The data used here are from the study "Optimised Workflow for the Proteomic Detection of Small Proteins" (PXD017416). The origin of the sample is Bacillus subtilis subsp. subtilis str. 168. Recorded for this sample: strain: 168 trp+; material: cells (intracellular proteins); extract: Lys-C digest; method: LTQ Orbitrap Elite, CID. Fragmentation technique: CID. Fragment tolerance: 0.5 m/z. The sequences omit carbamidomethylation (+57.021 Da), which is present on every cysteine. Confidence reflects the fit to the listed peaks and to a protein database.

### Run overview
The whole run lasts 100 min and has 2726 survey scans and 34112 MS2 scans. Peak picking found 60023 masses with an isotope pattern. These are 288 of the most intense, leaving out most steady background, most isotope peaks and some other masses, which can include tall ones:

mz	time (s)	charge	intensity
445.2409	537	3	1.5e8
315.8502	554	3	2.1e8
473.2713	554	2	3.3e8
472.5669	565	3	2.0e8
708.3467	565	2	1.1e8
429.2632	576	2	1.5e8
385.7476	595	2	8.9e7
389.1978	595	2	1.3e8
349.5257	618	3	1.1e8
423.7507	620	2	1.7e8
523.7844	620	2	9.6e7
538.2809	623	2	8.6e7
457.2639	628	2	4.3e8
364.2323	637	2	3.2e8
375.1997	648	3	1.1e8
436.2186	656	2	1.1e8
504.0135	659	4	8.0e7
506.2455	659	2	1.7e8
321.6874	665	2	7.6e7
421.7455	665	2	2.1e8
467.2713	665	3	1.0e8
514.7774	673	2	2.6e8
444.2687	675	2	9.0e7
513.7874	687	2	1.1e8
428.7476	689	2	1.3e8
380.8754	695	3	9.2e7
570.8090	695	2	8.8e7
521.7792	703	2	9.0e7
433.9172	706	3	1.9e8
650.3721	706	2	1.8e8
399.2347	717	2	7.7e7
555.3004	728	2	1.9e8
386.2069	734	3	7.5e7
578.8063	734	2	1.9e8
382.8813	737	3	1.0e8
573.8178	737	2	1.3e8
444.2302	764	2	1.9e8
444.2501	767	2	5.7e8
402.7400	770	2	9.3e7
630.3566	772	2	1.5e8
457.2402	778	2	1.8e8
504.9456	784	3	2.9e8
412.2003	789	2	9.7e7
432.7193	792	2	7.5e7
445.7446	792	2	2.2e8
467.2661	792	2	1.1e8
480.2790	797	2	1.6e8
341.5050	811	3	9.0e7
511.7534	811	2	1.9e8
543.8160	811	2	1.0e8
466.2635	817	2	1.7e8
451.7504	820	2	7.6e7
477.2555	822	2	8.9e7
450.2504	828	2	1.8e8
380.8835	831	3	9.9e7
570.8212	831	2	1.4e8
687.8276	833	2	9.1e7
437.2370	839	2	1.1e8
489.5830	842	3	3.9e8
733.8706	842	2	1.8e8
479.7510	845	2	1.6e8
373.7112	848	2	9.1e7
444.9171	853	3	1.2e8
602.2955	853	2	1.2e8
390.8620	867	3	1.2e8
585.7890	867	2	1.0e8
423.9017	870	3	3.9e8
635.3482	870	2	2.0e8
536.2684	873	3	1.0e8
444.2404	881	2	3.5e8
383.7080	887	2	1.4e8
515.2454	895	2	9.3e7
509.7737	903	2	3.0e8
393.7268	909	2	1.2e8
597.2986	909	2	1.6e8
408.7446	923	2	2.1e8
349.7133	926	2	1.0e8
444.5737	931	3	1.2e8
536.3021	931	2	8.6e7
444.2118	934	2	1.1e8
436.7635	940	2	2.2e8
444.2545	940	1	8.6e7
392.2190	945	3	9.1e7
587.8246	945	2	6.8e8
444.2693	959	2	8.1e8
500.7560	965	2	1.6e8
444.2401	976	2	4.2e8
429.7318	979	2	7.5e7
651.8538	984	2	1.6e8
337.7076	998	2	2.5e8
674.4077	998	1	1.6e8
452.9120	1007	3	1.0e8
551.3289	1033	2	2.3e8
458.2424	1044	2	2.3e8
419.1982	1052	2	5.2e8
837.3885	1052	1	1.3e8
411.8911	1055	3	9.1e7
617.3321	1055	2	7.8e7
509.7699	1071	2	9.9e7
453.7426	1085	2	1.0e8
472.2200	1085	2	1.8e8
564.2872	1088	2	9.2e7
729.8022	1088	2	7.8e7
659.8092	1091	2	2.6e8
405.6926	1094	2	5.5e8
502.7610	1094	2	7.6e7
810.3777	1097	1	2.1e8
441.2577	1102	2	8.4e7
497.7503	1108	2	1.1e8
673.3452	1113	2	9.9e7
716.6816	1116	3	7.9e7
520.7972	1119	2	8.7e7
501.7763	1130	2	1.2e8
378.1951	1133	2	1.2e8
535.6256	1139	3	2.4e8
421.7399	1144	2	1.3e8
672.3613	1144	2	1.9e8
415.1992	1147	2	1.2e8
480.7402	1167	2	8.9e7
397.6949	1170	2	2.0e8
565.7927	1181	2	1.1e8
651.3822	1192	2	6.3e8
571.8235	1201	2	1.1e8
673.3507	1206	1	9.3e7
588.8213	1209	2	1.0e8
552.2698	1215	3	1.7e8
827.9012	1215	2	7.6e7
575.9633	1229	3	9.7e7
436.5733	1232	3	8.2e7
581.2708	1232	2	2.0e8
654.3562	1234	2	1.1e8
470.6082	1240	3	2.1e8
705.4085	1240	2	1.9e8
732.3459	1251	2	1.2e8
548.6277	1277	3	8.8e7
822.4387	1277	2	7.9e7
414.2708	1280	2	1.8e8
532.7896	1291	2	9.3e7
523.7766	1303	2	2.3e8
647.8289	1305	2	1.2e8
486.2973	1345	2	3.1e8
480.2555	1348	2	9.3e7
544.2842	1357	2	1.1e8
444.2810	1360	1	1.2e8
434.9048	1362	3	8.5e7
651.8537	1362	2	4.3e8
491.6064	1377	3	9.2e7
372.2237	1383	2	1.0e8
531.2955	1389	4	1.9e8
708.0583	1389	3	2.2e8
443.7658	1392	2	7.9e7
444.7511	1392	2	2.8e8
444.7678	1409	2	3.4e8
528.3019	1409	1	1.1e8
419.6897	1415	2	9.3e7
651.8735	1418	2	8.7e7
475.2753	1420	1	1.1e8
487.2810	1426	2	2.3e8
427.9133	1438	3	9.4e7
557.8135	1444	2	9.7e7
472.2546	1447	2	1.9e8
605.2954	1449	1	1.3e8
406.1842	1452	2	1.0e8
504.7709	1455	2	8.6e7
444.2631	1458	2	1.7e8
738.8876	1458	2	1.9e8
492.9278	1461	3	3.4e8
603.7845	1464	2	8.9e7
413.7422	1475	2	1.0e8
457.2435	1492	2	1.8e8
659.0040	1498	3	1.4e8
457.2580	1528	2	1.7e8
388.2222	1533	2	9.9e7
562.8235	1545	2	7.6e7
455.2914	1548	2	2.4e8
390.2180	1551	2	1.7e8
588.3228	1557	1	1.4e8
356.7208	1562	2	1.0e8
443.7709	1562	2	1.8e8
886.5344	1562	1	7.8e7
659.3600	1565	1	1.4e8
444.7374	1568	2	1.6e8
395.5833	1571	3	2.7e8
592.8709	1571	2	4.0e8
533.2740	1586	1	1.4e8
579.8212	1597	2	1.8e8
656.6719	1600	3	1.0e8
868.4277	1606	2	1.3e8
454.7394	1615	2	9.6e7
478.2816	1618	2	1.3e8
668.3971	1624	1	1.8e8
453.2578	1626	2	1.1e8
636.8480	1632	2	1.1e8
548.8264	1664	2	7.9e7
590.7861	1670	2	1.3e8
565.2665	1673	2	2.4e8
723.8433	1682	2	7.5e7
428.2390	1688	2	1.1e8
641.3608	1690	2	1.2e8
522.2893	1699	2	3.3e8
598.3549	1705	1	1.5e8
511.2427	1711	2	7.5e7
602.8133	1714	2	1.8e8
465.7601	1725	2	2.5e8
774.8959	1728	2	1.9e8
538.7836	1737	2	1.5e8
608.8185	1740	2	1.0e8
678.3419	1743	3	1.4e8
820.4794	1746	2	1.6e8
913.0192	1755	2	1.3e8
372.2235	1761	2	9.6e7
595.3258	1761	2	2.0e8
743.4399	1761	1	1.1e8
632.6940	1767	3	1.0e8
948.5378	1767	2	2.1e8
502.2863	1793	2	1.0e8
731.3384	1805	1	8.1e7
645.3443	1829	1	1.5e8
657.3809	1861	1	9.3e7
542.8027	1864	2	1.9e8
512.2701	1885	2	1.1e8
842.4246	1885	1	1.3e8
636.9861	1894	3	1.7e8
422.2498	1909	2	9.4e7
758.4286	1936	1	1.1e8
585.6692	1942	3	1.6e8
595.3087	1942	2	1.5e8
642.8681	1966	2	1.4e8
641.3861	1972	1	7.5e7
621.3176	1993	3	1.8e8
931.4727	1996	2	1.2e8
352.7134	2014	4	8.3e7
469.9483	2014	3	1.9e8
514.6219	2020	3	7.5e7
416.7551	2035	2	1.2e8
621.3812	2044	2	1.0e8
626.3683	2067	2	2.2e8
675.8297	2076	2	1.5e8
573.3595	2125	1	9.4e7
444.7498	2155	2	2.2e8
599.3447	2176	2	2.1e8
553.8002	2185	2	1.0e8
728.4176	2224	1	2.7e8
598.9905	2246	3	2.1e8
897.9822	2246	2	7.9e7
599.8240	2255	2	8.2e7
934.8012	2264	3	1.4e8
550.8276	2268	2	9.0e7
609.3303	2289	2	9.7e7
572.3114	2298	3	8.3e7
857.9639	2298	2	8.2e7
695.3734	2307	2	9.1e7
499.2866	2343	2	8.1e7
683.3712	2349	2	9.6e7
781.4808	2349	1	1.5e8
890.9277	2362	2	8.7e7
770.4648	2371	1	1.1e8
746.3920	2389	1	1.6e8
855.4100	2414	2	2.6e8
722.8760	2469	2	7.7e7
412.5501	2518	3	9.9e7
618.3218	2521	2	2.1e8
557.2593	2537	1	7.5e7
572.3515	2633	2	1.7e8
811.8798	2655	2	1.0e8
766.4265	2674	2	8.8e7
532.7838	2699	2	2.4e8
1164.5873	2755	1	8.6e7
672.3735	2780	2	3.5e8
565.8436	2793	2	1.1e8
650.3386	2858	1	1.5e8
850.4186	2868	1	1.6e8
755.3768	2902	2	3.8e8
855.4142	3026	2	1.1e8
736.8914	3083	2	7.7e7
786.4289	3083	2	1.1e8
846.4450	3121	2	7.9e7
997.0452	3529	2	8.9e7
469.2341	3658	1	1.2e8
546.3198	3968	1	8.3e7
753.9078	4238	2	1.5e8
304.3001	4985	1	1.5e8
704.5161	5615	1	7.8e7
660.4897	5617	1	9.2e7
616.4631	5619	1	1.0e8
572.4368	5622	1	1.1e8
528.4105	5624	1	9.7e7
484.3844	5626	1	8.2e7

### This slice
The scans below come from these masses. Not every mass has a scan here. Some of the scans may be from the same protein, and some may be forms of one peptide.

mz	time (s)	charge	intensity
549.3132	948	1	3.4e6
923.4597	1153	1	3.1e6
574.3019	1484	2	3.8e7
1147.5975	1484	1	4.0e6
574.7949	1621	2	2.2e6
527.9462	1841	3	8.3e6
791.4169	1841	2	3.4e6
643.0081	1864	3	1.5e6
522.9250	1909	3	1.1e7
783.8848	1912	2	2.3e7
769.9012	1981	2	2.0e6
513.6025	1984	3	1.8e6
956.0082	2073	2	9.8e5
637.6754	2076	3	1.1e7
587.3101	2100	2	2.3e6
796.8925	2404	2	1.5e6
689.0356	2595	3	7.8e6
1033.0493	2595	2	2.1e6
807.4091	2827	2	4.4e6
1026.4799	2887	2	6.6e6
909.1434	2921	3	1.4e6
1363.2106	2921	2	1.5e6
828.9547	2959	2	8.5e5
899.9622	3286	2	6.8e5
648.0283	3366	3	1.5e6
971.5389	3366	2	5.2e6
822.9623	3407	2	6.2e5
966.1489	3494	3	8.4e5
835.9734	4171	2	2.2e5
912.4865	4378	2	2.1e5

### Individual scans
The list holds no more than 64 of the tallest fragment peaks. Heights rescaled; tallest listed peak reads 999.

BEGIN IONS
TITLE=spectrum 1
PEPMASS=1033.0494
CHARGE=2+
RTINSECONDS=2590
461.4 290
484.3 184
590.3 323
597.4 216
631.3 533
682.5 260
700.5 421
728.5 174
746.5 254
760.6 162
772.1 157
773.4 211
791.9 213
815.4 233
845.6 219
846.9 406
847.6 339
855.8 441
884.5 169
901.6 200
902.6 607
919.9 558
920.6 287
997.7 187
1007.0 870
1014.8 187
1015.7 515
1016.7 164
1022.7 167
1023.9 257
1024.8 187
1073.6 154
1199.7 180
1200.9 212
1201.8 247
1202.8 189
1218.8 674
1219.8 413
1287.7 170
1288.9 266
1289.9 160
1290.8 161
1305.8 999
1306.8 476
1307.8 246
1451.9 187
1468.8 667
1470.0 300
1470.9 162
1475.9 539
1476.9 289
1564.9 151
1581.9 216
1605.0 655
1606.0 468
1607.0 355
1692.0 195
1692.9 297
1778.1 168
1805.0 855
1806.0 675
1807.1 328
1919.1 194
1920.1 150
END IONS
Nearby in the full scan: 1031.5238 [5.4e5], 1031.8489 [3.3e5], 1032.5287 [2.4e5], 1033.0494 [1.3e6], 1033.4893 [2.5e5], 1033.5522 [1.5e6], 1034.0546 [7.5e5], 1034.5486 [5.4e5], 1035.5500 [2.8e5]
Fragment matches: y_4 461.4, y_5 590.3, y_8 1022.7, y_10 1218.8, y_11 1305.8, y_12 1468.8, y_13 1581.9, y_14^2 855.8, y_15^2 919.9, b_4 484.3, b_5 597.4, b_6 760.6, b_10 1199.7, b_12 1475.9, b_13 1605.0, b_14 1692.0, b_15 1805.0, b_16 1919.1, y_10-NH3 1201.8, y_11-H2O 1287.7, y_11-NH3 1288.9, y_12-NH3 1451.9, y_13-NH3 1564.9, y_14-NH3 1692.9, b_14^2 or y_14-H2O^2 846.9, prec-H2O^2 1023.9, y_10-NH3 isotope 1202.8, y_10 isotope 1219.8, y_11-NH3 isotope 1289.9, y_11 isotope 1306.8, y_12 isotope 1470.0, b_12 isotope 1476.9, b_13 isotope 1606.0, b_15 isotope 1806.0, b_16 isotope 1920.1
Likeliest peptide: LIEQLYSPVRFEESINK (prob. 99%)
From: Malonyl CoA-acyl carrier protein transacylase (fabD, P71019)

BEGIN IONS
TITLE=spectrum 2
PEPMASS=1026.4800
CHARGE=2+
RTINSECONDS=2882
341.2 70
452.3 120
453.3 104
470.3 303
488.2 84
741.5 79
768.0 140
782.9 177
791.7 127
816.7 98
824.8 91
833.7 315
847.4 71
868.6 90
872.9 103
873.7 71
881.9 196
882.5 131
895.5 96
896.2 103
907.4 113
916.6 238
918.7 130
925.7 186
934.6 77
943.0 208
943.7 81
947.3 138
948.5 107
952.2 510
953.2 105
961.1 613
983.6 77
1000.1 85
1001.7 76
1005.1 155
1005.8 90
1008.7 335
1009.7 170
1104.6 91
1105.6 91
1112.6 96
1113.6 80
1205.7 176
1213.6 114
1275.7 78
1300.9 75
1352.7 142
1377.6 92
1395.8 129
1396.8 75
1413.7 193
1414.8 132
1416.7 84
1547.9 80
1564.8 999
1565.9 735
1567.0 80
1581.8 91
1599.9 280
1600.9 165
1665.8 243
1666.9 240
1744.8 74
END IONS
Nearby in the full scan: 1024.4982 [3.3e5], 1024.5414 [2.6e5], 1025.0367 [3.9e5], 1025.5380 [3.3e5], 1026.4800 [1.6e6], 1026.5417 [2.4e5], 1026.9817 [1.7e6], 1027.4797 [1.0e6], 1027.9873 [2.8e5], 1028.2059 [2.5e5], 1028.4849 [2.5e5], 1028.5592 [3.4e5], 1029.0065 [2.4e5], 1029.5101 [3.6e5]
Fragment matches: y_4 453.3, y_11 1104.6, y_12 1205.7, y_13 1352.7, y_15 1564.8, y_15^2 782.9, y_16 1665.8, y_16^2 833.7, y_18^2 918.7, b_5 488.2, b_8 847.4, b_9 948.5, b_12 1213.6, b_14 1413.7, b_16 1599.9, b_18^2 925.7, b_19^2 961.1, b_5-H2O 470.3, b_10-H2O 1001.7, b_14-H2O 1395.8, b_16-H2O 1581.8, b_17-H2O 1744.8, b_19-H2O^2 952.2, b_14-H2O isotope 1396.8, b_14 isotope 1414.8, y_15 isotope 1565.9, b_16 isotope 1600.9, y_16 isotope 1666.9
Likeliest peptide: ESGITPDFTAGHSLGEYSAL (prob. 99%)
From: Malonyl CoA-acyl carrier protein transacylase (fabD, P71019)

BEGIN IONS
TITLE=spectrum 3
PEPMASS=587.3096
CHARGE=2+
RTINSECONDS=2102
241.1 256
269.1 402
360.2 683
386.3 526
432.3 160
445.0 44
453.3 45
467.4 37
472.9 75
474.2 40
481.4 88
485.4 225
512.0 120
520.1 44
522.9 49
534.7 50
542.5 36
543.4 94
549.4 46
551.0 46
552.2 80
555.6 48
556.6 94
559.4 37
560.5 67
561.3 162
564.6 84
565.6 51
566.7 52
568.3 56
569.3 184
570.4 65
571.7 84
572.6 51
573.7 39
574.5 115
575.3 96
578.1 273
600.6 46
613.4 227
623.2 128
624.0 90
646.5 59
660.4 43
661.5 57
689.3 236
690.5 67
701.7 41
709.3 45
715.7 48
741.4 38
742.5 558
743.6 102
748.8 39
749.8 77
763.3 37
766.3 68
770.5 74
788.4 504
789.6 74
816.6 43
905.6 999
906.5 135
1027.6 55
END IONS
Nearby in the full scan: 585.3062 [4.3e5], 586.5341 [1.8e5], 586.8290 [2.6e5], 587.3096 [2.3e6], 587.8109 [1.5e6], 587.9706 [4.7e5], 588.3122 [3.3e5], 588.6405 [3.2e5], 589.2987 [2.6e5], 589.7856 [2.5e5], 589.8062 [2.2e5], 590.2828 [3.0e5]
Fragment matches: y_4 386.3, y_5 485.4, y_6 613.4, y_7 742.5, y_8 905.6, y_8^2 453.3, b_2 269.1, b_3 432.3, b_4 561.3, b_5 689.3, b_6 788.4, b_9 1027.6, b_4-H2O 543.4, b_6-H2O 770.5, a_2 241.1, b_5 isotope 690.5, y_7 isotope 743.6, b_6 isotope 789.6, y_8 isotope 906.5
Likeliest peptide: (+26)-ELYEQVPAAK (prob. 85%)
From: Malonyl CoA-acyl carrier protein transacylase (fabD, P71019)

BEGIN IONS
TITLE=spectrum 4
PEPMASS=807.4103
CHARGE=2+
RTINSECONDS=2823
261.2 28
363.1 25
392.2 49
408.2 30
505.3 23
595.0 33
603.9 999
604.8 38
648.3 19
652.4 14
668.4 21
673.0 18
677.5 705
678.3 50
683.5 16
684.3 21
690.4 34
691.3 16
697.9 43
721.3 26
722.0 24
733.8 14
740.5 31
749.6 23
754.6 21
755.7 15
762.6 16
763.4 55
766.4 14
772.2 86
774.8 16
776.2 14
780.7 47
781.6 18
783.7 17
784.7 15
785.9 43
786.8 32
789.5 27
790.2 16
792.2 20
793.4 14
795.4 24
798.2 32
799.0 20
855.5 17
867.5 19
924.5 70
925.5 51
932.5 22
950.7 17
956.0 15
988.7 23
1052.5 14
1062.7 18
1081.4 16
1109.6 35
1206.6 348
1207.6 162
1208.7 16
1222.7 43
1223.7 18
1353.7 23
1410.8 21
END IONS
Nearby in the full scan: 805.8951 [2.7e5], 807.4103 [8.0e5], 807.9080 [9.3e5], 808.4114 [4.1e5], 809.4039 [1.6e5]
Fragment matches: y_4 392.2, y_6 652.4, y_9 924.5, y_12 1206.6, y_12^2 603.9, y_13 1353.7, y_13^2 677.5, b_2 261.2, b_3 408.2, b_6 690.4, b_11 1222.7, b_13 1410.8, y_7-NH3 763.4, y_13-H2O^2 668.4, b_6 isotope 691.3, y_9 isotope 925.5, y_12 isotope 1207.6, b_11 isotope 1223.7
Likeliest peptide: FLFPGQGSQFIGMGK (prob. 99%)
From: Malonyl CoA-acyl carrier protein transacylase (fabD, P71019)

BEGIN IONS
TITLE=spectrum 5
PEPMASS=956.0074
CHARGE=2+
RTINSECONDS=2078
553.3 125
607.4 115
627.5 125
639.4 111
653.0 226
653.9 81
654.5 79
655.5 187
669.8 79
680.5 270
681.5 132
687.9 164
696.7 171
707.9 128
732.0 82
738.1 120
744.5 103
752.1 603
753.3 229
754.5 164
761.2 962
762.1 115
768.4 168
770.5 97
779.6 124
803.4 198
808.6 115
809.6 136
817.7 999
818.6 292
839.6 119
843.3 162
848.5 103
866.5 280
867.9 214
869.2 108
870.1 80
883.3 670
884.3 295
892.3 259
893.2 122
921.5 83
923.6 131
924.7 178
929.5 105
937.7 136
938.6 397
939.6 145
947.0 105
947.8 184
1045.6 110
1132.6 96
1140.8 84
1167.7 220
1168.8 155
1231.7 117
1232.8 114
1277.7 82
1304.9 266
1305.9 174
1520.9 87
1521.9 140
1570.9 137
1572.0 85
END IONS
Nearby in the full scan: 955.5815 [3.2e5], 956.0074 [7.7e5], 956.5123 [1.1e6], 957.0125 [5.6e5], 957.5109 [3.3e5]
Fragment matches: y_5 607.4, y_6 744.5, y_9 1045.6, y_10 1132.6, y_11 1231.7, y_14 1570.9, b_6 680.5, b_7 779.6, b_8 866.5, b_9 923.6, b_11 1167.7, b_12 1304.9, b_14 1520.9, b_14^2 761.2, b_15^2 817.7, b_16^2 883.3, b_8-H2O 848.5, b_14-H2O^2 752.1, prec-H2O^2 947.0, b_6 isotope 681.5, b_11 isotope 1168.8, y_11 isotope 1232.8, b_12 isotope 1305.9, y_14 isotope 1572.0
Likeliest peptide: RAIPLEVSGPFHSELMK (prob. 99%)
From: Malonyl CoA-acyl carrier protein transacylase (fabD, P71019)

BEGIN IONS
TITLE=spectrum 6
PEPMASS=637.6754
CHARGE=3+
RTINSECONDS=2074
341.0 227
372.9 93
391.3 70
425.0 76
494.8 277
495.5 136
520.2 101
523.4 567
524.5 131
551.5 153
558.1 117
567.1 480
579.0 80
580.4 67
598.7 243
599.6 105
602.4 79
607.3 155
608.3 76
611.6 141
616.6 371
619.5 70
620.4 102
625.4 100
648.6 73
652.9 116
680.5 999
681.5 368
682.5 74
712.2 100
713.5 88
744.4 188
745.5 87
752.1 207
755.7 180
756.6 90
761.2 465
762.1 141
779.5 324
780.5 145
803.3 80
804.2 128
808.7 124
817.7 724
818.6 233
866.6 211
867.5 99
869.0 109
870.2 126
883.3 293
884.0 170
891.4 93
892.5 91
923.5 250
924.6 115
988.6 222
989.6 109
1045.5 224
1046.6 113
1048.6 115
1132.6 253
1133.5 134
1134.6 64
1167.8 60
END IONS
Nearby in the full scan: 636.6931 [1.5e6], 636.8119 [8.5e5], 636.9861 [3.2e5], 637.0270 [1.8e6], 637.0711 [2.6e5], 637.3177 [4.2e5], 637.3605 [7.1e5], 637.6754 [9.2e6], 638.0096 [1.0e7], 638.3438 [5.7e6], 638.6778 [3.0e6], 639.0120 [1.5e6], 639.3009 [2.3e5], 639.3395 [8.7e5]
Same neutral mass as scan 5, in a different charge state and at about the same time. The peaks in common include that scan's b_11, b_14^2, b_15^2, b_16^2, y_5, y_6, y_9 and y_10.
Fragment matches: y_3 391.3, y_4 520.2, y_5 607.3, y_6 744.4, y_7 891.4, y_8 988.6, y_8^2 494.8, y_9 1045.5, y_9^2 523.4, y_10 1132.6, y_10^2 567.1, y_11^2 616.6, b_5 551.5, b_6 680.5, b_7 779.5, b_8 866.6, b_9 923.5, b_11 1167.8, b_12^2 652.9, b_14^2 761.2, b_15^2 817.7, b_16^2 883.3, b_8-H2O^2 425.0, b_14-H2O^2 752.1, y_5 isotope 608.3, b_6 isotope 681.5, y_6 isotope 745.5, b_7 isotope 780.5, b_8 isotope 867.5, b_9 isotope 924.6, y_8 isotope 989.6, y_9 isotope 1046.6, y_10 isotope 1133.5
Likeliest peptide: RAIPLEVSGPFHSELMK (prob. 99%)
From: Malonyl CoA-acyl carrier protein transacylase (fabD, P71019)

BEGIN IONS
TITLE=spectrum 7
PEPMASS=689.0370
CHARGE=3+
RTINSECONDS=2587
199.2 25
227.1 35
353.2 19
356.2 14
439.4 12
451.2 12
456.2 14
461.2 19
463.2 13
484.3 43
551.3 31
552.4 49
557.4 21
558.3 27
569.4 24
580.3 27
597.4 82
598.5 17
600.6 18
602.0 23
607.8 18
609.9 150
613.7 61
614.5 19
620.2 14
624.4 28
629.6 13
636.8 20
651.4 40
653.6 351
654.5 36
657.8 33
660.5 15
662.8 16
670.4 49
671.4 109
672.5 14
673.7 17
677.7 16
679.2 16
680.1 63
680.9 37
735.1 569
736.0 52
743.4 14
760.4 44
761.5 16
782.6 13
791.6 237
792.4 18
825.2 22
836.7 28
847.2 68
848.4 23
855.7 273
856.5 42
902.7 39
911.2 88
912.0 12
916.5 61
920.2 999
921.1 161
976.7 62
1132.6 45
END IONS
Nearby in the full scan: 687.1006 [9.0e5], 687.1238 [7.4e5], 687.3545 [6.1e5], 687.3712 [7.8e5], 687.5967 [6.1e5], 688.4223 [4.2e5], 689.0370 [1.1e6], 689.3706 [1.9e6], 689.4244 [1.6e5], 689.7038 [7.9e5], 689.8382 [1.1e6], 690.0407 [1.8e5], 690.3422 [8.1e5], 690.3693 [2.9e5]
The same neutral mass as scan 1, at another charge and at about the same time. Recurring here: scan 1's b_4, b_5, b_6, y_14^2 and y_15^2.
Fragment matches: y_10^2 609.9, y_11^2 653.6, y_12^2 735.1, y_13^2 791.6, y_14^2 855.7, y_15^2 920.2, y_16^2 976.7, b_2 227.1, b_4 484.3, b_5 597.4, b_6 760.4, y_9-H2O^2 552.4, y_15-H2O^2 911.2, b_5-NH3 580.3, a_2 199.2, a_5 569.4, b_5 isotope 598.5, b_6 isotope 761.5
Likeliest peptide: LIEQLYSPVRFEESINK (prob. 99%)
From: Malonyl CoA-acyl carrier protein transacylase (fabD, P71019)

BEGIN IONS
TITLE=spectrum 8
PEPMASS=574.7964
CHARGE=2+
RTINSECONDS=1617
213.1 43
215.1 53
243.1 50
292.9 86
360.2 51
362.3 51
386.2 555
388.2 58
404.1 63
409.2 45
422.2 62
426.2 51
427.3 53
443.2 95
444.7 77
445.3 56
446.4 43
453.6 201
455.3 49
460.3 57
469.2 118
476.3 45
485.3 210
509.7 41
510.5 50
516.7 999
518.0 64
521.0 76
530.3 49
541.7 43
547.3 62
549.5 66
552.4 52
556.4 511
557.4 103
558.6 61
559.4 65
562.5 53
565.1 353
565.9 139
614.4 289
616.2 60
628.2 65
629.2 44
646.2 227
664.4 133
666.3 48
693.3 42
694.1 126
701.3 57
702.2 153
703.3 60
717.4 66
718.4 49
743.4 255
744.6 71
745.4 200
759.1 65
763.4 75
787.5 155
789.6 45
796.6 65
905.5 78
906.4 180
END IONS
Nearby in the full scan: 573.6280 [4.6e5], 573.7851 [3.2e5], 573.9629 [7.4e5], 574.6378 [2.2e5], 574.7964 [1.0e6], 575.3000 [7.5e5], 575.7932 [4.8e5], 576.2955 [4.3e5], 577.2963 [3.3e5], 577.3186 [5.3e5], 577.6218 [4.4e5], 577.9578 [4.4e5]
Against scan 3, the neutral mass is about 25.03 Da lighter. Recurring here: that scan's y_4, y_5 and y_8^2. Shifted by that mass: that scan's b_5 to 664.4, b_6 to 763.4.
Fragment matches: y_4 386.2, y_5 485.3, y_6 614.4, y_7 743.4, y_8 906.4, y_8^2 453.6, b_2 243.1, b_5 664.4, b_6 763.4, b_3-H2O 388.2, b_5-H2O 646.2, b_6-H2O 745.4, a_2 215.1
Likeliest peptide: ELYEQ(deam)VPAAK (prob. 99%)
From: Malonyl CoA-acyl carrier protein transacylase (fabD, P71019)

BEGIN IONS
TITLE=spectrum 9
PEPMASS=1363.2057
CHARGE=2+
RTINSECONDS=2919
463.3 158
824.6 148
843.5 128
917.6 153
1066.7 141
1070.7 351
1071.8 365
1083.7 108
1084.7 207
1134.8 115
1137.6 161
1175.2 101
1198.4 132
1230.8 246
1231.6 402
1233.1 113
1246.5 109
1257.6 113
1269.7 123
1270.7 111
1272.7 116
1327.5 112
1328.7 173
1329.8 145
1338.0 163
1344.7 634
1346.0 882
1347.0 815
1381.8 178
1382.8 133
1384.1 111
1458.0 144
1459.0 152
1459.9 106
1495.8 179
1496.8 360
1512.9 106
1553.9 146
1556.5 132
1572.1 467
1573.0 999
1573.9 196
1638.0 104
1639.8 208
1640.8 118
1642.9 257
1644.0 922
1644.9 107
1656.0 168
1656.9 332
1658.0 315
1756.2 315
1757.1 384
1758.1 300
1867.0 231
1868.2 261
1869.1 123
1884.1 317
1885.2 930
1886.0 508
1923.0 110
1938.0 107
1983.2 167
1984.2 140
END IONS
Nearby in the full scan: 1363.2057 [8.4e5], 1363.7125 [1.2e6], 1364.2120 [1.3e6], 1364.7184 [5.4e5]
Fragment matches: y_5 463.3, y_11 1070.7, y_12 1230.8, y_13 1344.7, y_14 1458.0, y_15 1572.1, y_16 1642.9, y_17 1756.2, y_18 1884.1, y_19 1983.2, b_10 1083.7, b_13 1381.8, b_14 1495.8, b_15 1656.0, b_18 1938.0, y_15-H2O 1553.9, y_18-NH3 1867.0, b_8-H2O 824.6, b_10-NH3 1066.7, b_11-NH3 1137.6, b_13 isotope 1382.8, y_14 isotope 1459.0, y_17 isotope 1757.1, y_18-NH3 isotope 1868.2, y_19 isotope 1984.2
Likeliest peptide: VTEEGNLVQLANLNCPGQIVISGTAK (prob. 90%)
From: Malonyl CoA-acyl carrier protein transacylase (fabD, P71019)

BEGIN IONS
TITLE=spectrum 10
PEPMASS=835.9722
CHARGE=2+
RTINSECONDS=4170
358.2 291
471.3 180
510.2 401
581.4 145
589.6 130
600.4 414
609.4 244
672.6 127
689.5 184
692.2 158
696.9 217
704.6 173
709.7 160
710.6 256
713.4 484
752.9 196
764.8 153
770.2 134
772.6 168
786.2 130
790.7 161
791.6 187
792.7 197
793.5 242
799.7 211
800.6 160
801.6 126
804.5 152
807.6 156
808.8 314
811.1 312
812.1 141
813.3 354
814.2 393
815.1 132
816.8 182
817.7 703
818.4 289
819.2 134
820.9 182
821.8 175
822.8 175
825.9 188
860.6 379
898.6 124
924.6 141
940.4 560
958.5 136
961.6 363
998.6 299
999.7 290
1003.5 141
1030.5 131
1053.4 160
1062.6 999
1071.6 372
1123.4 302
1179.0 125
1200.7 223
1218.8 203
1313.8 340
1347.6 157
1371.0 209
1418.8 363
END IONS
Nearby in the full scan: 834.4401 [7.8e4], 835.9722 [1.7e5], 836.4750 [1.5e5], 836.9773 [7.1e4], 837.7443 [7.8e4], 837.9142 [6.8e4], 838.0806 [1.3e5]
Fragment matches: y_4 358.2, y_5 471.3, y_6 600.4, y_7 713.4, y_8 860.6, y_9 961.6, y_10 1062.6, y_12 1218.8, y_13 1347.6, y_14 1418.8, b_5 510.2, b_6 609.4, b_9 958.5, b_10 1071.6, b_11 1200.7, b_12 1313.8, b_13 1371.0, b_8-H2O 793.5, a_6 or y_11^2 581.4
Likeliest peptide: (+26)-LIAEGVTTFIEIGPGK (prob. 85%)
From: Malonyl CoA-acyl carrier protein transacylase (fabD, P71019)

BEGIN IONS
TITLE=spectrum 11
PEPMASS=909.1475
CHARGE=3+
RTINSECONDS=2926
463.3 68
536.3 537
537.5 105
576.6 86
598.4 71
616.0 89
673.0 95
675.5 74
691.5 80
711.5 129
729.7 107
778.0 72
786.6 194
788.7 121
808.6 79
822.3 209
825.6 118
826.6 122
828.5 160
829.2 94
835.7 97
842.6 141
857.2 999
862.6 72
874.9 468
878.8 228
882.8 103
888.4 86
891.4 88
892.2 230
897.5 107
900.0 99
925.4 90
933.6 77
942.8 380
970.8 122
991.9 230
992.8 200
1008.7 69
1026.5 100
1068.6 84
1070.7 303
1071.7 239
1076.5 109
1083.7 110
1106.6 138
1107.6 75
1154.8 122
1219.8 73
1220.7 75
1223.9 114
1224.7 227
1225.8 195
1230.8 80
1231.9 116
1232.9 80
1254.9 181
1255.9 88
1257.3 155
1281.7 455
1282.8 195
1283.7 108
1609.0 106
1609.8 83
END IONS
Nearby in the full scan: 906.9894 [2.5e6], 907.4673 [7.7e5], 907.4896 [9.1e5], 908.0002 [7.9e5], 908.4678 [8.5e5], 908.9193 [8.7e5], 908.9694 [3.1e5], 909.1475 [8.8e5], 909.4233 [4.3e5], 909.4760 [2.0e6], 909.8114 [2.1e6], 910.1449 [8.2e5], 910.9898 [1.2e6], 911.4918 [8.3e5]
The same neutral mass as scan 9, in a different charge state and at about the same time. Recurring here: scan 9's b_10, y_5, y_11 and y_12.
Fragment matches: y_5 463.3, y_6 576.6, y_7 675.5, y_8 788.7, y_11 1070.7, y_11^2 536.3, y_12 1230.8, y_12^2 616.0, y_13^2 673.0, y_14^2 729.7, y_15^2 786.6, y_16^2 822.3, y_17^2 878.8, y_18^2 942.8, b_8 842.6, b_9 970.8, b_10 1083.7, b_11 1154.8, b_13^2 691.5, b_15^2 828.5, b_19^2 1026.5, y_18-H2O^2 933.6, b_8-NH3 825.6, y_11 isotope 1071.7
Likeliest peptide: VTEEGNLVQLANLNCPGQIVISGTAK (prob. 99%)
From: Malonyl CoA-acyl carrier protein transacylase (fabD, P71019)

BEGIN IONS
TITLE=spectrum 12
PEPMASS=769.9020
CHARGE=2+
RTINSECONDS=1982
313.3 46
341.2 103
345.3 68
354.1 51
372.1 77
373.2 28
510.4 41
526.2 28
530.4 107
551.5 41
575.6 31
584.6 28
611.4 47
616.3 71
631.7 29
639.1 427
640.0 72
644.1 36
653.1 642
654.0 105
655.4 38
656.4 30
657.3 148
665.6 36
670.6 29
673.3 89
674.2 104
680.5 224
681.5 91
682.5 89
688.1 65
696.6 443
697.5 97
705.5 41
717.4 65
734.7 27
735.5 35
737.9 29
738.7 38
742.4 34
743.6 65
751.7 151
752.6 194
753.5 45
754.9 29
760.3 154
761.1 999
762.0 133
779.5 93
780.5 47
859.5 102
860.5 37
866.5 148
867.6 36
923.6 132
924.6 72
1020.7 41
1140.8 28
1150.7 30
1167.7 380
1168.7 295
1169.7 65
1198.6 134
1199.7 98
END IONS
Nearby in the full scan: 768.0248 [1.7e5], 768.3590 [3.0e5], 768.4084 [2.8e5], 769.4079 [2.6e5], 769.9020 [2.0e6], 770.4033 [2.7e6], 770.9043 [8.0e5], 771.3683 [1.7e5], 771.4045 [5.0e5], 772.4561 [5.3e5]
Compared with scan 5, the neutral mass is about 372.21 Da lighter. The peaks in common include scan 5's b_6, b_7, b_8, b_9 and b_11. Moved by the same mass: that scan's y_6 to 372.1 (y_3 here), y_9 to 673.3 (y_6 here), y_10 to 760.3 (y_7 here), y_11 to 859.5 (y_8 here), y_14 to 1198.6 (y_11 here).
Fragment matches: y_3 372.1, y_5 616.3, y_6 673.3, y_7 760.3, y_8 859.5, y_11 1198.6, b_3 341.2, b_6 680.5, b_7 779.5, b_8 866.5, b_9 923.6, b_10 1020.7, b_11 1167.7, b_12^2 653.1, b_13^2 696.6, y_3-H2O 354.1, y_7-H2O 742.4, b_11-NH3 1150.7, a_3 313.3, prec-H2O^2 761.1, b_6 isotope 681.5, b_7 isotope 780.5, y_8 isotope 860.5, b_8 isotope 867.6, b_9 isotope 924.6, b_11 isotope 1168.7, y_11 isotope 1199.7
Likeliest peptide: RAIPLEVSGPFHSE (prob. 99%)
From: Malonyl CoA-acyl carrier protein transacylase (fabD, P71019)

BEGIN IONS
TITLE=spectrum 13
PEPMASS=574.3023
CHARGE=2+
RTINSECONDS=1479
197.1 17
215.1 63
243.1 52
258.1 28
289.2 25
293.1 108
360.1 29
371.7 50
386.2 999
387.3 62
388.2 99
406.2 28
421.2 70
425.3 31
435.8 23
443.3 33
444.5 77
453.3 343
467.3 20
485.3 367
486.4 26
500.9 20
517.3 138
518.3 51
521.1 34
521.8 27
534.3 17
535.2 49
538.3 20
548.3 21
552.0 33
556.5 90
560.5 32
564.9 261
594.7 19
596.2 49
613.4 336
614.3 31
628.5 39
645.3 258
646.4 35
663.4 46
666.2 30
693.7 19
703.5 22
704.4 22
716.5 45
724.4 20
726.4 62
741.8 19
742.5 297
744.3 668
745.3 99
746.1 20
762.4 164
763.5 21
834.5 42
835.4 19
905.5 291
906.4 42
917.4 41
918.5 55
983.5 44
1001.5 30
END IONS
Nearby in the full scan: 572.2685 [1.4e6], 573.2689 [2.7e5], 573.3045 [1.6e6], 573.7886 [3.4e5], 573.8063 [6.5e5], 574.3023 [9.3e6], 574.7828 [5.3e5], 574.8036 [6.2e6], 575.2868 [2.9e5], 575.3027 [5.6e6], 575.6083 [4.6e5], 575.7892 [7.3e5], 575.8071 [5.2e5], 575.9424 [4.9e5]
Against scan 8, this peptide measures about 0.99 Da lighter. The peaks in common include that scan's b_2, y_4, y_5 and y_8^2.
Fragment matches: y_3 289.2, y_4 386.2, y_5 485.3, y_6 613.4, y_7 742.5, y_7^2 371.7, y_8 905.5, y_8^2 453.3, b_2 243.1, b_3 406.2, b_4 535.2, b_5 663.4, b_6 762.4, y_5-H2O 467.3, y_7-H2O 724.4, b_3-H2O 388.2, b_4-H2O 517.3, b_5-H2O 645.3, b_6-H2O 744.3, b_9-H2O 983.5, a_2 215.1, y_4 isotope 387.3, y_5 isotope 486.4, b_4-H2O isotope 518.3, y_6 isotope 614.3, b_6 isotope 763.5, y_8 isotope 906.4
Likeliest peptide: ELYEQVPAAK (prob. 99%)
From: Malonyl CoA-acyl carrier protein transacylase (fabD, P71019)

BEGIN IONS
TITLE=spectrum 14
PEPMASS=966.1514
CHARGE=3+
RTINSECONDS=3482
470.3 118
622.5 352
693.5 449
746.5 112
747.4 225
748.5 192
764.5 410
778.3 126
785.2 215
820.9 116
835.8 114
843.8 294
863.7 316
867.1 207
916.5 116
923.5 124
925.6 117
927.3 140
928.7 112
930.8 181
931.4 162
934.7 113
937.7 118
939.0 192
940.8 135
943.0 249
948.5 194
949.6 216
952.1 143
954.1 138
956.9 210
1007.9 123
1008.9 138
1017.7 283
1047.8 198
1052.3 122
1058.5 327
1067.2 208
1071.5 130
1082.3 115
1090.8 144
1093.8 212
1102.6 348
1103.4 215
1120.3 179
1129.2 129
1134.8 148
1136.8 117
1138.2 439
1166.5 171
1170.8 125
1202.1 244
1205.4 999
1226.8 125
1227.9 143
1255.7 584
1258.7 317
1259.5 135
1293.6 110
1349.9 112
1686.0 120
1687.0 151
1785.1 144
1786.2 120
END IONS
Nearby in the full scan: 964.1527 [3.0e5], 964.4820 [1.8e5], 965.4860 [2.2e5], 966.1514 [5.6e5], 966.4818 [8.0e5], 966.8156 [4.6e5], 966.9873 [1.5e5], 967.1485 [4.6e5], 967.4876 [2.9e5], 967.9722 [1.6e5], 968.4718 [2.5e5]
Compared with scan 2, the neutral mass is about 844.49 Da heavier. Shared peaks include scan 2's b_9 and b_18^2. Moved by the same mass, divided by the ion's charge: scan 2's y_15^2 to 1205.4 (y_24^2 here), y_16^2 to 1255.7 (y_25^2 here).
Fragment matches: y_6 622.5, y_7 693.5, y_8 764.5, y_9 863.7, y_11 1047.8, y_12 1134.8, y_24^2 1205.4, y_25^2 1255.7, y_28^3 923.5, b_9 948.5, b_18^2 925.6, b_20^2 1017.7, b_21^2 1067.2, b_22^2 1102.6, b_23^2 1138.2, b_24^2 1166.5, b_25^2 1202.1, b_26^2 1258.7, y_8-H2O 746.5, y_19-H2O^2 930.8, b_5-H2O 470.3, b_11-H2O 1058.5, b_18-H2O^2 916.5, b_19-H2O^2 952.1, b_22-H2O^2 1093.8, b_23-H2O^2 1129.2
Likeliest peptide: ESGITPDFTAGHSLGEYSALVAAGALSFK (prob. 90%)
From: Malonyl CoA-acyl carrier protein transacylase (fabD, P71019)

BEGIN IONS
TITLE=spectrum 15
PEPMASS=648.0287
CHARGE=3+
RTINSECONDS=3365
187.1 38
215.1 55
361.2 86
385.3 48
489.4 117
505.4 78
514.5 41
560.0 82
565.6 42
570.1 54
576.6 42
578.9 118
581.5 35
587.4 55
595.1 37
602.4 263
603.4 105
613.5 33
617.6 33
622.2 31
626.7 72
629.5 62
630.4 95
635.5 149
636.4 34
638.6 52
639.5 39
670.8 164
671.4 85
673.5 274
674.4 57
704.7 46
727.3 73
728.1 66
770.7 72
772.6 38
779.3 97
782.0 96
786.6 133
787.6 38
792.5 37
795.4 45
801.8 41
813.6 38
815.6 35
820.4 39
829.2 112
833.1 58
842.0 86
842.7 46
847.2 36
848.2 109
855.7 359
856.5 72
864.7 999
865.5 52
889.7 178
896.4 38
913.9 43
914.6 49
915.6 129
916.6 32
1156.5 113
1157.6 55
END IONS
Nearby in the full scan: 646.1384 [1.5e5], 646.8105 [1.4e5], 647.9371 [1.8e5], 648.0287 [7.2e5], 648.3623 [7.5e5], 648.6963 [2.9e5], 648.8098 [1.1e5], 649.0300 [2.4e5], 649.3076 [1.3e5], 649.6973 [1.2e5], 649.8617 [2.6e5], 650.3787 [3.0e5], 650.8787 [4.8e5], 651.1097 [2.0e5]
Fragment matches: y_3 361.2, y_4 489.4, y_5 602.4, y_6 673.5, y_7 786.6, y_8 915.6, y_11^2 630.4, y_14^2 779.3, y_15^2 829.2, y_16^2 864.7, b_2 215.1, b_4 385.3, b_6 587.4, b_8 813.6, b_9 914.6, b_11 1156.5, b_11^2 578.9, b_12^2 635.5, b_13^2 670.8, b_16^2 842.0, y_16-H2O^2 855.7, b_8-H2O 795.4, b_17-H2O^2 889.7, y_5 isotope 603.4, y_6 isotope 674.4, y_7 isotope 787.6, y_8 isotope 916.6, b_11 isotope 1157.6
Likeliest peptide: TIAVSDPETIELAIQTLK (prob. 99%)
From: Malonyl CoA-acyl carrier protein transacylase (fabD, P71019)

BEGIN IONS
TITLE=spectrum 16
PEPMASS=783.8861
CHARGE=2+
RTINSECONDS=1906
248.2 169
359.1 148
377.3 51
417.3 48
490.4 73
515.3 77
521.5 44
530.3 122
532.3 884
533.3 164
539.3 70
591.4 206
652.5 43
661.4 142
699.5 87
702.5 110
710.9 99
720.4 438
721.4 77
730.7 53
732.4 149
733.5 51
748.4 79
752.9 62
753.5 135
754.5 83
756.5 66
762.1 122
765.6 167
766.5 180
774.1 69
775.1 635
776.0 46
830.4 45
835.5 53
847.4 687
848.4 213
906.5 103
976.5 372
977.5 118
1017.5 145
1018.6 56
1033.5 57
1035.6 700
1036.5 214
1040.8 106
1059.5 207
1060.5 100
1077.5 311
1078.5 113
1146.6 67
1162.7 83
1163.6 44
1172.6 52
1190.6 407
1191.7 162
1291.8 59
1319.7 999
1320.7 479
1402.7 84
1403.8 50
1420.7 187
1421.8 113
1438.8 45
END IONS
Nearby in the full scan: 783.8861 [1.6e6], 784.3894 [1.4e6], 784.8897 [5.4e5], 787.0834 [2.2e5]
Fragment matches: y_2 248.2, y_3 377.3, y_4 490.4, y_5 591.4, y_6 720.4, y_7 835.5, y_8 906.5, y_9 1035.6, b_3 417.3, b_4 532.3, b_5 661.4, b_6 732.4, b_7 847.4, b_8 976.5, b_9 1077.5, b_9^2 539.3, b_10 1190.6, b_11 1319.7, b_12 1420.7, b_12^2 710.9, y_3-H2O 359.1, y_9-H2O 1017.5, b_4-NH3 515.3, b_7-NH3 830.4, b_9-H2O 1059.5, b_10-H2O 1172.6, b_12-H2O 1402.7, prec-H2O^2 775.1, b_4 isotope 533.3, y_6 isotope 721.4, b_6 isotope 733.5, b_7 isotope 848.4, b_8 isotope 977.5, y_9-H2O isotope 1018.6, y_9 isotope 1036.5, b_9 isotope 1078.5, b_10 isotope 1191.7, b_11 isotope 1320.7, b_12 isotope 1421.8
Likeliest peptide: RLFDEADETLETK (prob. 99%)
From: Malonyl CoA-acyl carrier protein transacylase (fabD, P71019)

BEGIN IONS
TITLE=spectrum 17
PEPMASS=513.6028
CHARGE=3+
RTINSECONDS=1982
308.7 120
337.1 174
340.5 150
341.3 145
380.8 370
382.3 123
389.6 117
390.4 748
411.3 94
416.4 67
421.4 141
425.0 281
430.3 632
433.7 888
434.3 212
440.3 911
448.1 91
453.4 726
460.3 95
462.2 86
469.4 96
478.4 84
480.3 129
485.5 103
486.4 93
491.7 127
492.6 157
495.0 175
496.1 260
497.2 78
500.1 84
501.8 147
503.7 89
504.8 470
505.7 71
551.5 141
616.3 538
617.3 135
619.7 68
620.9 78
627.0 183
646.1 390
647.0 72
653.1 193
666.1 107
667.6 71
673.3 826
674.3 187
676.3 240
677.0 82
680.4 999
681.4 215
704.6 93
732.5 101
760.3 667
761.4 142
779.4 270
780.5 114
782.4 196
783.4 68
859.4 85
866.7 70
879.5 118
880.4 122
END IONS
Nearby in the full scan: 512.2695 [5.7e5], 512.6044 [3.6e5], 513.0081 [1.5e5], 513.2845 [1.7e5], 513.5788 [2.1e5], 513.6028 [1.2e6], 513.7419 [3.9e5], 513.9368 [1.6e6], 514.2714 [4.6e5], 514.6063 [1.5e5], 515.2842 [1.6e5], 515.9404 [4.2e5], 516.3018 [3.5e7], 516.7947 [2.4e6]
Same neutral mass as scan 12, in a different charge state and at about the same time. Recurring here: that scan's b_6, b_7, b_8, b_12^2, y_5, y_6, y_7 and y_8.
Fragment matches: y_5 616.3, y_6 673.3, y_7 760.3, y_7^2 380.8, y_8 859.4, y_8^2 430.3, y_9^2 495.0, b_3 341.3, b_6 680.4, b_7 779.4, b_7^2 390.4, b_8 866.7, b_8^2 433.7, b_9^2 462.2, b_12^2 653.1, b_9-H2O^2 453.4, y_10^2 or b_5 551.5, y_5 isotope 617.3, y_6 isotope 674.3, b_6 isotope 681.4, y_7 isotope 761.4, b_7 isotope 780.5
Likeliest peptide: RAIPLEVSGPFHSE (prob. 99%)
From: Malonyl CoA-acyl carrier protein transacylase (fabD, P71019)

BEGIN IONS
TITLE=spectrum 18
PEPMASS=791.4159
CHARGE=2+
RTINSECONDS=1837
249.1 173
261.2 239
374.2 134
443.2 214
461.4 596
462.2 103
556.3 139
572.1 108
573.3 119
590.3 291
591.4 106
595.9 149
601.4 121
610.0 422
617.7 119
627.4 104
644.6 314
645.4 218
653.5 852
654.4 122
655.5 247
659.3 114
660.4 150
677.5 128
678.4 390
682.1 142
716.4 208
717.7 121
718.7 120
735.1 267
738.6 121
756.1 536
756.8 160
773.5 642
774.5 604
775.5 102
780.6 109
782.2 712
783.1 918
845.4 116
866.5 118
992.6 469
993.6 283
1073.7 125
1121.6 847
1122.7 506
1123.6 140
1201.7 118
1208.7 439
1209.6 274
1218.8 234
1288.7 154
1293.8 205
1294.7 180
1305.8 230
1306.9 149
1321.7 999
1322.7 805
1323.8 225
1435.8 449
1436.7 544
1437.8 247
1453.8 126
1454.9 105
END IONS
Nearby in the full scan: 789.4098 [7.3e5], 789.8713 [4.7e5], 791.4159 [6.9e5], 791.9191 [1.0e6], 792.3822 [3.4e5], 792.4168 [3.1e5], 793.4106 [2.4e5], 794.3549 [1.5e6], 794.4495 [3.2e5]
Against scan 1, this peptide measures about 483.27 Da lighter. Recurring here: that scan's y_4, y_5, y_10 and y_11. Moved by the same mass: scan 1's b_10 to 716.4 (b_6 here), b_12 to 992.6 (b_8 here), b_14 to 1208.7 (b_10 here), b_15 to 1321.7 (b_11 here), b_16 to 1435.8 (b_12 here).
Fragment matches: y_2 261.2, y_3 374.2, y_4 461.4, y_5 590.3, y_7 866.5, y_10 1218.8, y_10^2 610.0, y_11 1305.8, y_11^2 653.5, y_12^2 735.1, b_6 716.4, b_8 992.6, b_10 1208.7, b_11 1321.7, b_12 1435.8, y_5-NH3 573.3, y_10-NH3 1201.7, y_11-NH3 1288.7, b_4-H2O 443.2, b_7-H2O 845.4, a_2 249.1, y_9 or b_9 1121.6, prec-H2O^2 782.2, y_4 isotope 462.2, y_5 isotope 591.4, b_8 isotope 993.6, b_10 isotope 1209.6, y_11 isotope 1306.9, b_11 isotope 1322.7
Likeliest peptide: LYSPVRFEESINK (prob. 99%)
From: Malonyl CoA-acyl carrier protein transacylase (fabD, P71019)

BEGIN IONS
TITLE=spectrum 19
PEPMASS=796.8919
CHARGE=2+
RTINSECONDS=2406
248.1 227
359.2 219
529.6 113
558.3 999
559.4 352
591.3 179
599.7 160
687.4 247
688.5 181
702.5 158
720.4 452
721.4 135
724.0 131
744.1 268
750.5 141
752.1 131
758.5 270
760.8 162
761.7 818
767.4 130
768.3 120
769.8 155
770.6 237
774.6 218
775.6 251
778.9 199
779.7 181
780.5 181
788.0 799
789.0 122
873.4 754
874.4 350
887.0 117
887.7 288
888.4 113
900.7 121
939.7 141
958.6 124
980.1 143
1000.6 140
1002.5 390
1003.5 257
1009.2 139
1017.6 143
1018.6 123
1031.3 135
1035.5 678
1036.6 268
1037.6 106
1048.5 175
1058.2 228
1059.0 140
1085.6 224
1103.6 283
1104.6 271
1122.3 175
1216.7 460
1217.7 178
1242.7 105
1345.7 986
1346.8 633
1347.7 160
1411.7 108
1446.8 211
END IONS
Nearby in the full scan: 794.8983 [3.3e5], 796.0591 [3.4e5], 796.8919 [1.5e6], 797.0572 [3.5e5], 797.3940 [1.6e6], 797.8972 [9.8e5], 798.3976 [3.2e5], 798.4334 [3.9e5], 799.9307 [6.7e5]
Compared with scan 16, this peptide measures about 26.01 Da heavier. Recurring here: scan 16's y_2, y_5, y_6 and y_9. Moved by the same mass: scan 16's b_4 to 558.3, b_5 to 687.4, b_6 to 758.5, b_7 to 873.4, b_8 to 1002.5.
Fragment matches: y_2 248.1, y_5 591.3, y_6 720.4, y_9 1035.5, b_4 558.3, b_5 687.4, b_6 758.5, b_7 873.4, b_8 1002.5, b_9 1103.6, b_10 1216.7, b_11 1345.7, b_12 1446.8, y_3-H2O 359.2, prec-H2O^2 788.0, b_4 isotope 559.4, y_6 isotope 721.4, b_7 isotope 874.4, b_8 isotope 1003.5, y_9 isotope 1036.6, b_10 isotope 1217.7, b_11 isotope 1346.8
Likeliest peptide: (+26)-RLFDEADETLETK (prob. 70%)
From: Malonyl CoA-acyl carrier protein transacylase (fabD, P71019), if the peptide is right

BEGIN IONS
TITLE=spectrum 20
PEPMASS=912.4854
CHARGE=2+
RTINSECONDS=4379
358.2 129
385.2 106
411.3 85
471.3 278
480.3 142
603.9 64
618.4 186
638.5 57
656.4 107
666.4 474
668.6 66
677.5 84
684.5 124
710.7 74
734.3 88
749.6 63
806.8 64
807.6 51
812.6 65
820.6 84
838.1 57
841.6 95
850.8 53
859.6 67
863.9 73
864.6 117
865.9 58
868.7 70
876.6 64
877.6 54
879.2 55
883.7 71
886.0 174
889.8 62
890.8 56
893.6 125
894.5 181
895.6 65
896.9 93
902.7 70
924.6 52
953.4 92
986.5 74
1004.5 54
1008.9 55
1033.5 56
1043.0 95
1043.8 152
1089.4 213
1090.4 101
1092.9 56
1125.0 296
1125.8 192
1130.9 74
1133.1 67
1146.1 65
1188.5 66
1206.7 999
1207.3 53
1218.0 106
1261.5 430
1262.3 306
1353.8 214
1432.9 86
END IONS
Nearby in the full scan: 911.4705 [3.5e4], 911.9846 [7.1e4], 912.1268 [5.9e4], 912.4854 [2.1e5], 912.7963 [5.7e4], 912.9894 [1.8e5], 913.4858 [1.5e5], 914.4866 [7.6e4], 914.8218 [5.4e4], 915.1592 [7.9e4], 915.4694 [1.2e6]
Fragment matches: y_9 924.6, y_12 1206.7, y_12^2 603.9, y_13 1353.8, y_13^2 677.5, b_3 358.2, b_4 471.3, b_5 618.4, b_13 1432.9, y_12-H2O 1188.5
Likeliest peptide: (+26)-IAFLFPGQGSQFIGMGK (prob. 40%)
From: Malonyl CoA-acyl carrier protein transacylase (fabD, P71019), if the peptide is right

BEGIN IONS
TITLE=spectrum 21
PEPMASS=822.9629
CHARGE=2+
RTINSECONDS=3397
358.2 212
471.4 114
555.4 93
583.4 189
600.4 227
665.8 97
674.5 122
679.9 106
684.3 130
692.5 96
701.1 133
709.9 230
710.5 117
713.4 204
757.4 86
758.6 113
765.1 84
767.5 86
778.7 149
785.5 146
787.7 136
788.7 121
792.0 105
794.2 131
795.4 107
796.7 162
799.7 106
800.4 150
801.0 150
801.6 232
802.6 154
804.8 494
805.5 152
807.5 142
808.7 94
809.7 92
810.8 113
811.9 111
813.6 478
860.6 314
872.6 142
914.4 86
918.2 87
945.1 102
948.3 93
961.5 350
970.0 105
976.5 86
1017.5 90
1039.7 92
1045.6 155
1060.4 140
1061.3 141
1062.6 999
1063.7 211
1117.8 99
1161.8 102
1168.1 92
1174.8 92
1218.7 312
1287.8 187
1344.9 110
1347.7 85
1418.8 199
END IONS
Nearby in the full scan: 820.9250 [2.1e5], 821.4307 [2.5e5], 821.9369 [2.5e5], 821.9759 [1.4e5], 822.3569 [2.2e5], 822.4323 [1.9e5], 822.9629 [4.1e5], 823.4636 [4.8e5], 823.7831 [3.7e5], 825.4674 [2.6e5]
Against scan 10, this peptide measures about 26.02 Da lighter. The peaks in common include scan 10's y_6, y_7, y_8, y_9, y_10, y_12, y_13 and y_14. Shifted by that mass: scan 10's b_6 to 583.4, b_10 to 1045.6, b_11 to 1174.8, b_12 to 1287.8, b_13 to 1344.9.
Fragment matches: y_4 358.2, y_5 471.4, y_6 600.4, y_7 713.4, y_8 860.6, y_9 961.5, y_10 1062.6, y_11 1161.8, y_12 1218.7, y_13 1347.7, y_13^2 674.5, y_14 1418.8, y_14^2 709.9, b_6 583.4, b_7 684.3, b_8 785.5, b_10 1045.6, b_11 1174.8, b_12 1287.8, b_13 1344.9, b_8-H2O 767.5, a_6 555.4, prec-H2O^2 813.6, y_10 isotope 1063.7
Likeliest peptide: LIAEGVTTFIEIGPGK (prob. 99%)
From: Malonyl CoA-acyl carrier protein transacylase (fabD, P71019)

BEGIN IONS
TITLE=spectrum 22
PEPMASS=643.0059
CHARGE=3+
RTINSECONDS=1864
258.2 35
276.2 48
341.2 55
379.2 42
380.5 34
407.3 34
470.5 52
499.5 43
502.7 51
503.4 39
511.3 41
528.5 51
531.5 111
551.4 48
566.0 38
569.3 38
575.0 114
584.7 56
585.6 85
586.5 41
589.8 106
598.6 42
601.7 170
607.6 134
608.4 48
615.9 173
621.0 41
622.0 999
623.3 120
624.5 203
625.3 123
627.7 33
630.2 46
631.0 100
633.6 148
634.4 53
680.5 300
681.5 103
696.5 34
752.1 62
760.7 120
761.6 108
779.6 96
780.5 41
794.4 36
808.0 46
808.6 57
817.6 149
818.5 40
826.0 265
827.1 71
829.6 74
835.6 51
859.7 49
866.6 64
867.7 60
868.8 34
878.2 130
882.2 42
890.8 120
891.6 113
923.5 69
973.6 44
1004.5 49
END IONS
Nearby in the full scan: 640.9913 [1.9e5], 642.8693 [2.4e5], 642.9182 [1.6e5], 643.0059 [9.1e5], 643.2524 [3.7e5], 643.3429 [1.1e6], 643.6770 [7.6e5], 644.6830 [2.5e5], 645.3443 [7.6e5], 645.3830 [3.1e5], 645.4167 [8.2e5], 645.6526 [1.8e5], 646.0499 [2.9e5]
Against scan 6, this peptide measures about 15.99 Da heavier. Recurring here: that scan's b_5, b_6, b_7, b_8, b_9 and b_15^2. Shifted by that mass, divided by the ion's charge: scan 6's b_16^2 to 890.8, y_3 to 407.3, y_5 to 623.3, y_8 to 1004.5, y_9^2 to 531.5.
Fragment matches: y_3 407.3, y_5 623.3, y_8 1004.5, y_9^2 531.5, y_10^2 575.0, y_11^2 624.5, b_3 341.2, b_5 551.4, b_6 680.5, b_7 779.6, b_8 866.6, b_9 923.5, b_13^2 696.5, b_15^2 817.6, b_16^2 890.8, b_14^2 or y_6 760.7, b_6 isotope 681.5, b_7 isotope 780.5
Likeliest peptide: RAIPLEVSGPFHSELM(ox)K (prob. 99%)
From: Malonyl CoA-acyl carrier protein transacylase (fabD, P71019)

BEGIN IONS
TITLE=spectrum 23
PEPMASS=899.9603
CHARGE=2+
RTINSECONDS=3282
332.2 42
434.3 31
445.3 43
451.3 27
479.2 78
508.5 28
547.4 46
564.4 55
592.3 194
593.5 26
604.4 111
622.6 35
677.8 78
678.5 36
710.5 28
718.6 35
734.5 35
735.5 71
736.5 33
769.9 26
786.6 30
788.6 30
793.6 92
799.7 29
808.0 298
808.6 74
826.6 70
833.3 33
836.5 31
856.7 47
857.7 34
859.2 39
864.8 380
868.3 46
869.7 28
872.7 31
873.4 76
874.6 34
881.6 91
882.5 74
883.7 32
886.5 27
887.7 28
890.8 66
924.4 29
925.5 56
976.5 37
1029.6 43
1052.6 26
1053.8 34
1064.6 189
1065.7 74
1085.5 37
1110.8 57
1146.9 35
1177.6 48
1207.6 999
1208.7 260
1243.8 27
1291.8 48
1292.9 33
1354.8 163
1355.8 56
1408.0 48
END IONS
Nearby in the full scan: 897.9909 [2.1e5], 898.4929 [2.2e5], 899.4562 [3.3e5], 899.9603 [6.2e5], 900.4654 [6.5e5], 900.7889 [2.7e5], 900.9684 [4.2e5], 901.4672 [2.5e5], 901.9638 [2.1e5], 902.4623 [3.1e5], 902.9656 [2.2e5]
Fragment matches: y_9 925.5, y_12 1207.6, y_12^2 604.4, y_13 1354.8, y_15^2 808.0, b_3 332.2, b_4 445.3, b_5 592.3, b_13 1408.0, b_8-H2O 856.7, a_5 564.4, a_7 718.6, b_5 isotope 593.5, y_12 isotope 1208.7, y_13 isotope 1355.8
Likeliest peptide: IAFLFPGQGSQ(deam)FIGMGK (prob. 85%)
From: Malonyl CoA-acyl carrier protein transacylase (fabD, P71019)

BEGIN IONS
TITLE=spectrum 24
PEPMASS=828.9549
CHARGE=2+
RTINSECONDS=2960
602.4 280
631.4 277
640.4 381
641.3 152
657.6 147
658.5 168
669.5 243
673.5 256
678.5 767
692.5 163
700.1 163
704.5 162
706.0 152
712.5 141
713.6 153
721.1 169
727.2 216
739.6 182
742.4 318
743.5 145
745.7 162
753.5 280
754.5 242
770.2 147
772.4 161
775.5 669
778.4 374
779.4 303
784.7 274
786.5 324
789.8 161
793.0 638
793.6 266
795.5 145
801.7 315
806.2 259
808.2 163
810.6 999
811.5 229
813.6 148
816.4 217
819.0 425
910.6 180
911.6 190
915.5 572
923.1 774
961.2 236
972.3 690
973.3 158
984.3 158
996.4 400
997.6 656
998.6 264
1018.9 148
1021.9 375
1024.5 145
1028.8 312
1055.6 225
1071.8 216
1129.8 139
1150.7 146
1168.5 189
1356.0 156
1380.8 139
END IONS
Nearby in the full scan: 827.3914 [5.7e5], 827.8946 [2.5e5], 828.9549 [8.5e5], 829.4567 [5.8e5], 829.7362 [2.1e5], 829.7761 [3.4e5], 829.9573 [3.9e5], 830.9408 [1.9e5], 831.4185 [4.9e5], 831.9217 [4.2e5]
Against scan 15, this peptide measures about 285.17 Da lighter. The peaks in common include that scan's y_5, y_6, y_7 and y_8.
Fragment matches: y_5 602.4, y_6 673.5, y_7 786.5, y_8 915.5, y_9 1028.8, y_10 1129.8, y_12^2 678.5, b_7 742.4, b_10 1055.6, b_11-H2O 1150.7, b_13-NH3 1380.8, b_7 isotope 743.5
Likeliest peptide: VSDPETIELAIQTLK (prob. 99%)
From: Malonyl CoA-acyl carrier protein transacylase (fabD, P71019)

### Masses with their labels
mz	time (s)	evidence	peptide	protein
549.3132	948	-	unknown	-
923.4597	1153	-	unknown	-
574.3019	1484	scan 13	ELYEQVPAAK	fabD
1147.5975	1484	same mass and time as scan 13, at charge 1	ELYEQVPAAK	fabD
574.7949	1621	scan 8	ELYEQ(deam)VPAAK	fabD
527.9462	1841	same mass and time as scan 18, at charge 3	LYSPVRFEESINK	fabD
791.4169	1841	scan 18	LYSPVRFEESINK	fabD
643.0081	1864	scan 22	RAIPLEVSGPFHSELM(ox)K	fabD
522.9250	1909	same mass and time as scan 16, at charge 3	RLFDEADETLETK	fabD
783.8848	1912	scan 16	RLFDEADETLETK	fabD
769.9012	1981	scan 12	RAIPLEVSGPFHSE	fabD
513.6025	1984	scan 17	RAIPLEVSGPFHSE	fabD
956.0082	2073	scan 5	RAIPLEVSGPFHSELMK	fabD
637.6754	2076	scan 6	RAIPLEVSGPFHSELMK	fabD
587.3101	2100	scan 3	(+26)-ELYEQVPAAK	fabD
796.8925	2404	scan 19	(+26)-RLFDEADETLETK (uncertain)	fabD, if the peptide is right
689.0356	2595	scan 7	LIEQLYSPVRFEESINK	fabD
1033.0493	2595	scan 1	LIEQLYSPVRFEESINK	fabD
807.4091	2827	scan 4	FLFPGQGSQFIGMGK	fabD
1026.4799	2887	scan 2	ESGITPDFTAGHSLGEYSAL	fabD
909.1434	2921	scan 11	VTEEGNLVQLANLNCPGQIVISGTAK	fabD
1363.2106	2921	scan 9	VTEEGNLVQLANLNCPGQIVISGTAK	fabD
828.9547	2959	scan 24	VSDPETIELAIQTLK	fabD
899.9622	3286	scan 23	IAFLFPGQGSQ(deam)FIGMGK	fabD
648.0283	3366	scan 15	TIAVSDPETIELAIQTLK	fabD
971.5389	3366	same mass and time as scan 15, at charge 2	TIAVSDPETIELAIQTLK	fabD
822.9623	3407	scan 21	LIAEGVTTFIEIGPGK	fabD
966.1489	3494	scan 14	ESGITPDFTAGHSLGEYSALVAAGALSFK	fabD
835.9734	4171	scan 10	(+26)-LIAEGVTTFIEIGPGK	fabD
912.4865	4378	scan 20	(+26)-IAFLFPGQGSQFIGMGK (only a guess)	fabD, if the peptide is right

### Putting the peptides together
- Scans 1, 2, 3, 4, 5, 6, 7, 8, 9, 10, 11, 12, 13, 14, 15, 16, 17, 18, 21, 22, 23 and 24: 14 peptides of Malonyl CoA-acyl carrier protein transacylase (fabD, P71019). These scans cover residues 4-43, 79-107, 149-174, 190-206, 247-279 and 294-311 of its 317 residues. Scans 19 and 20 may belong here too.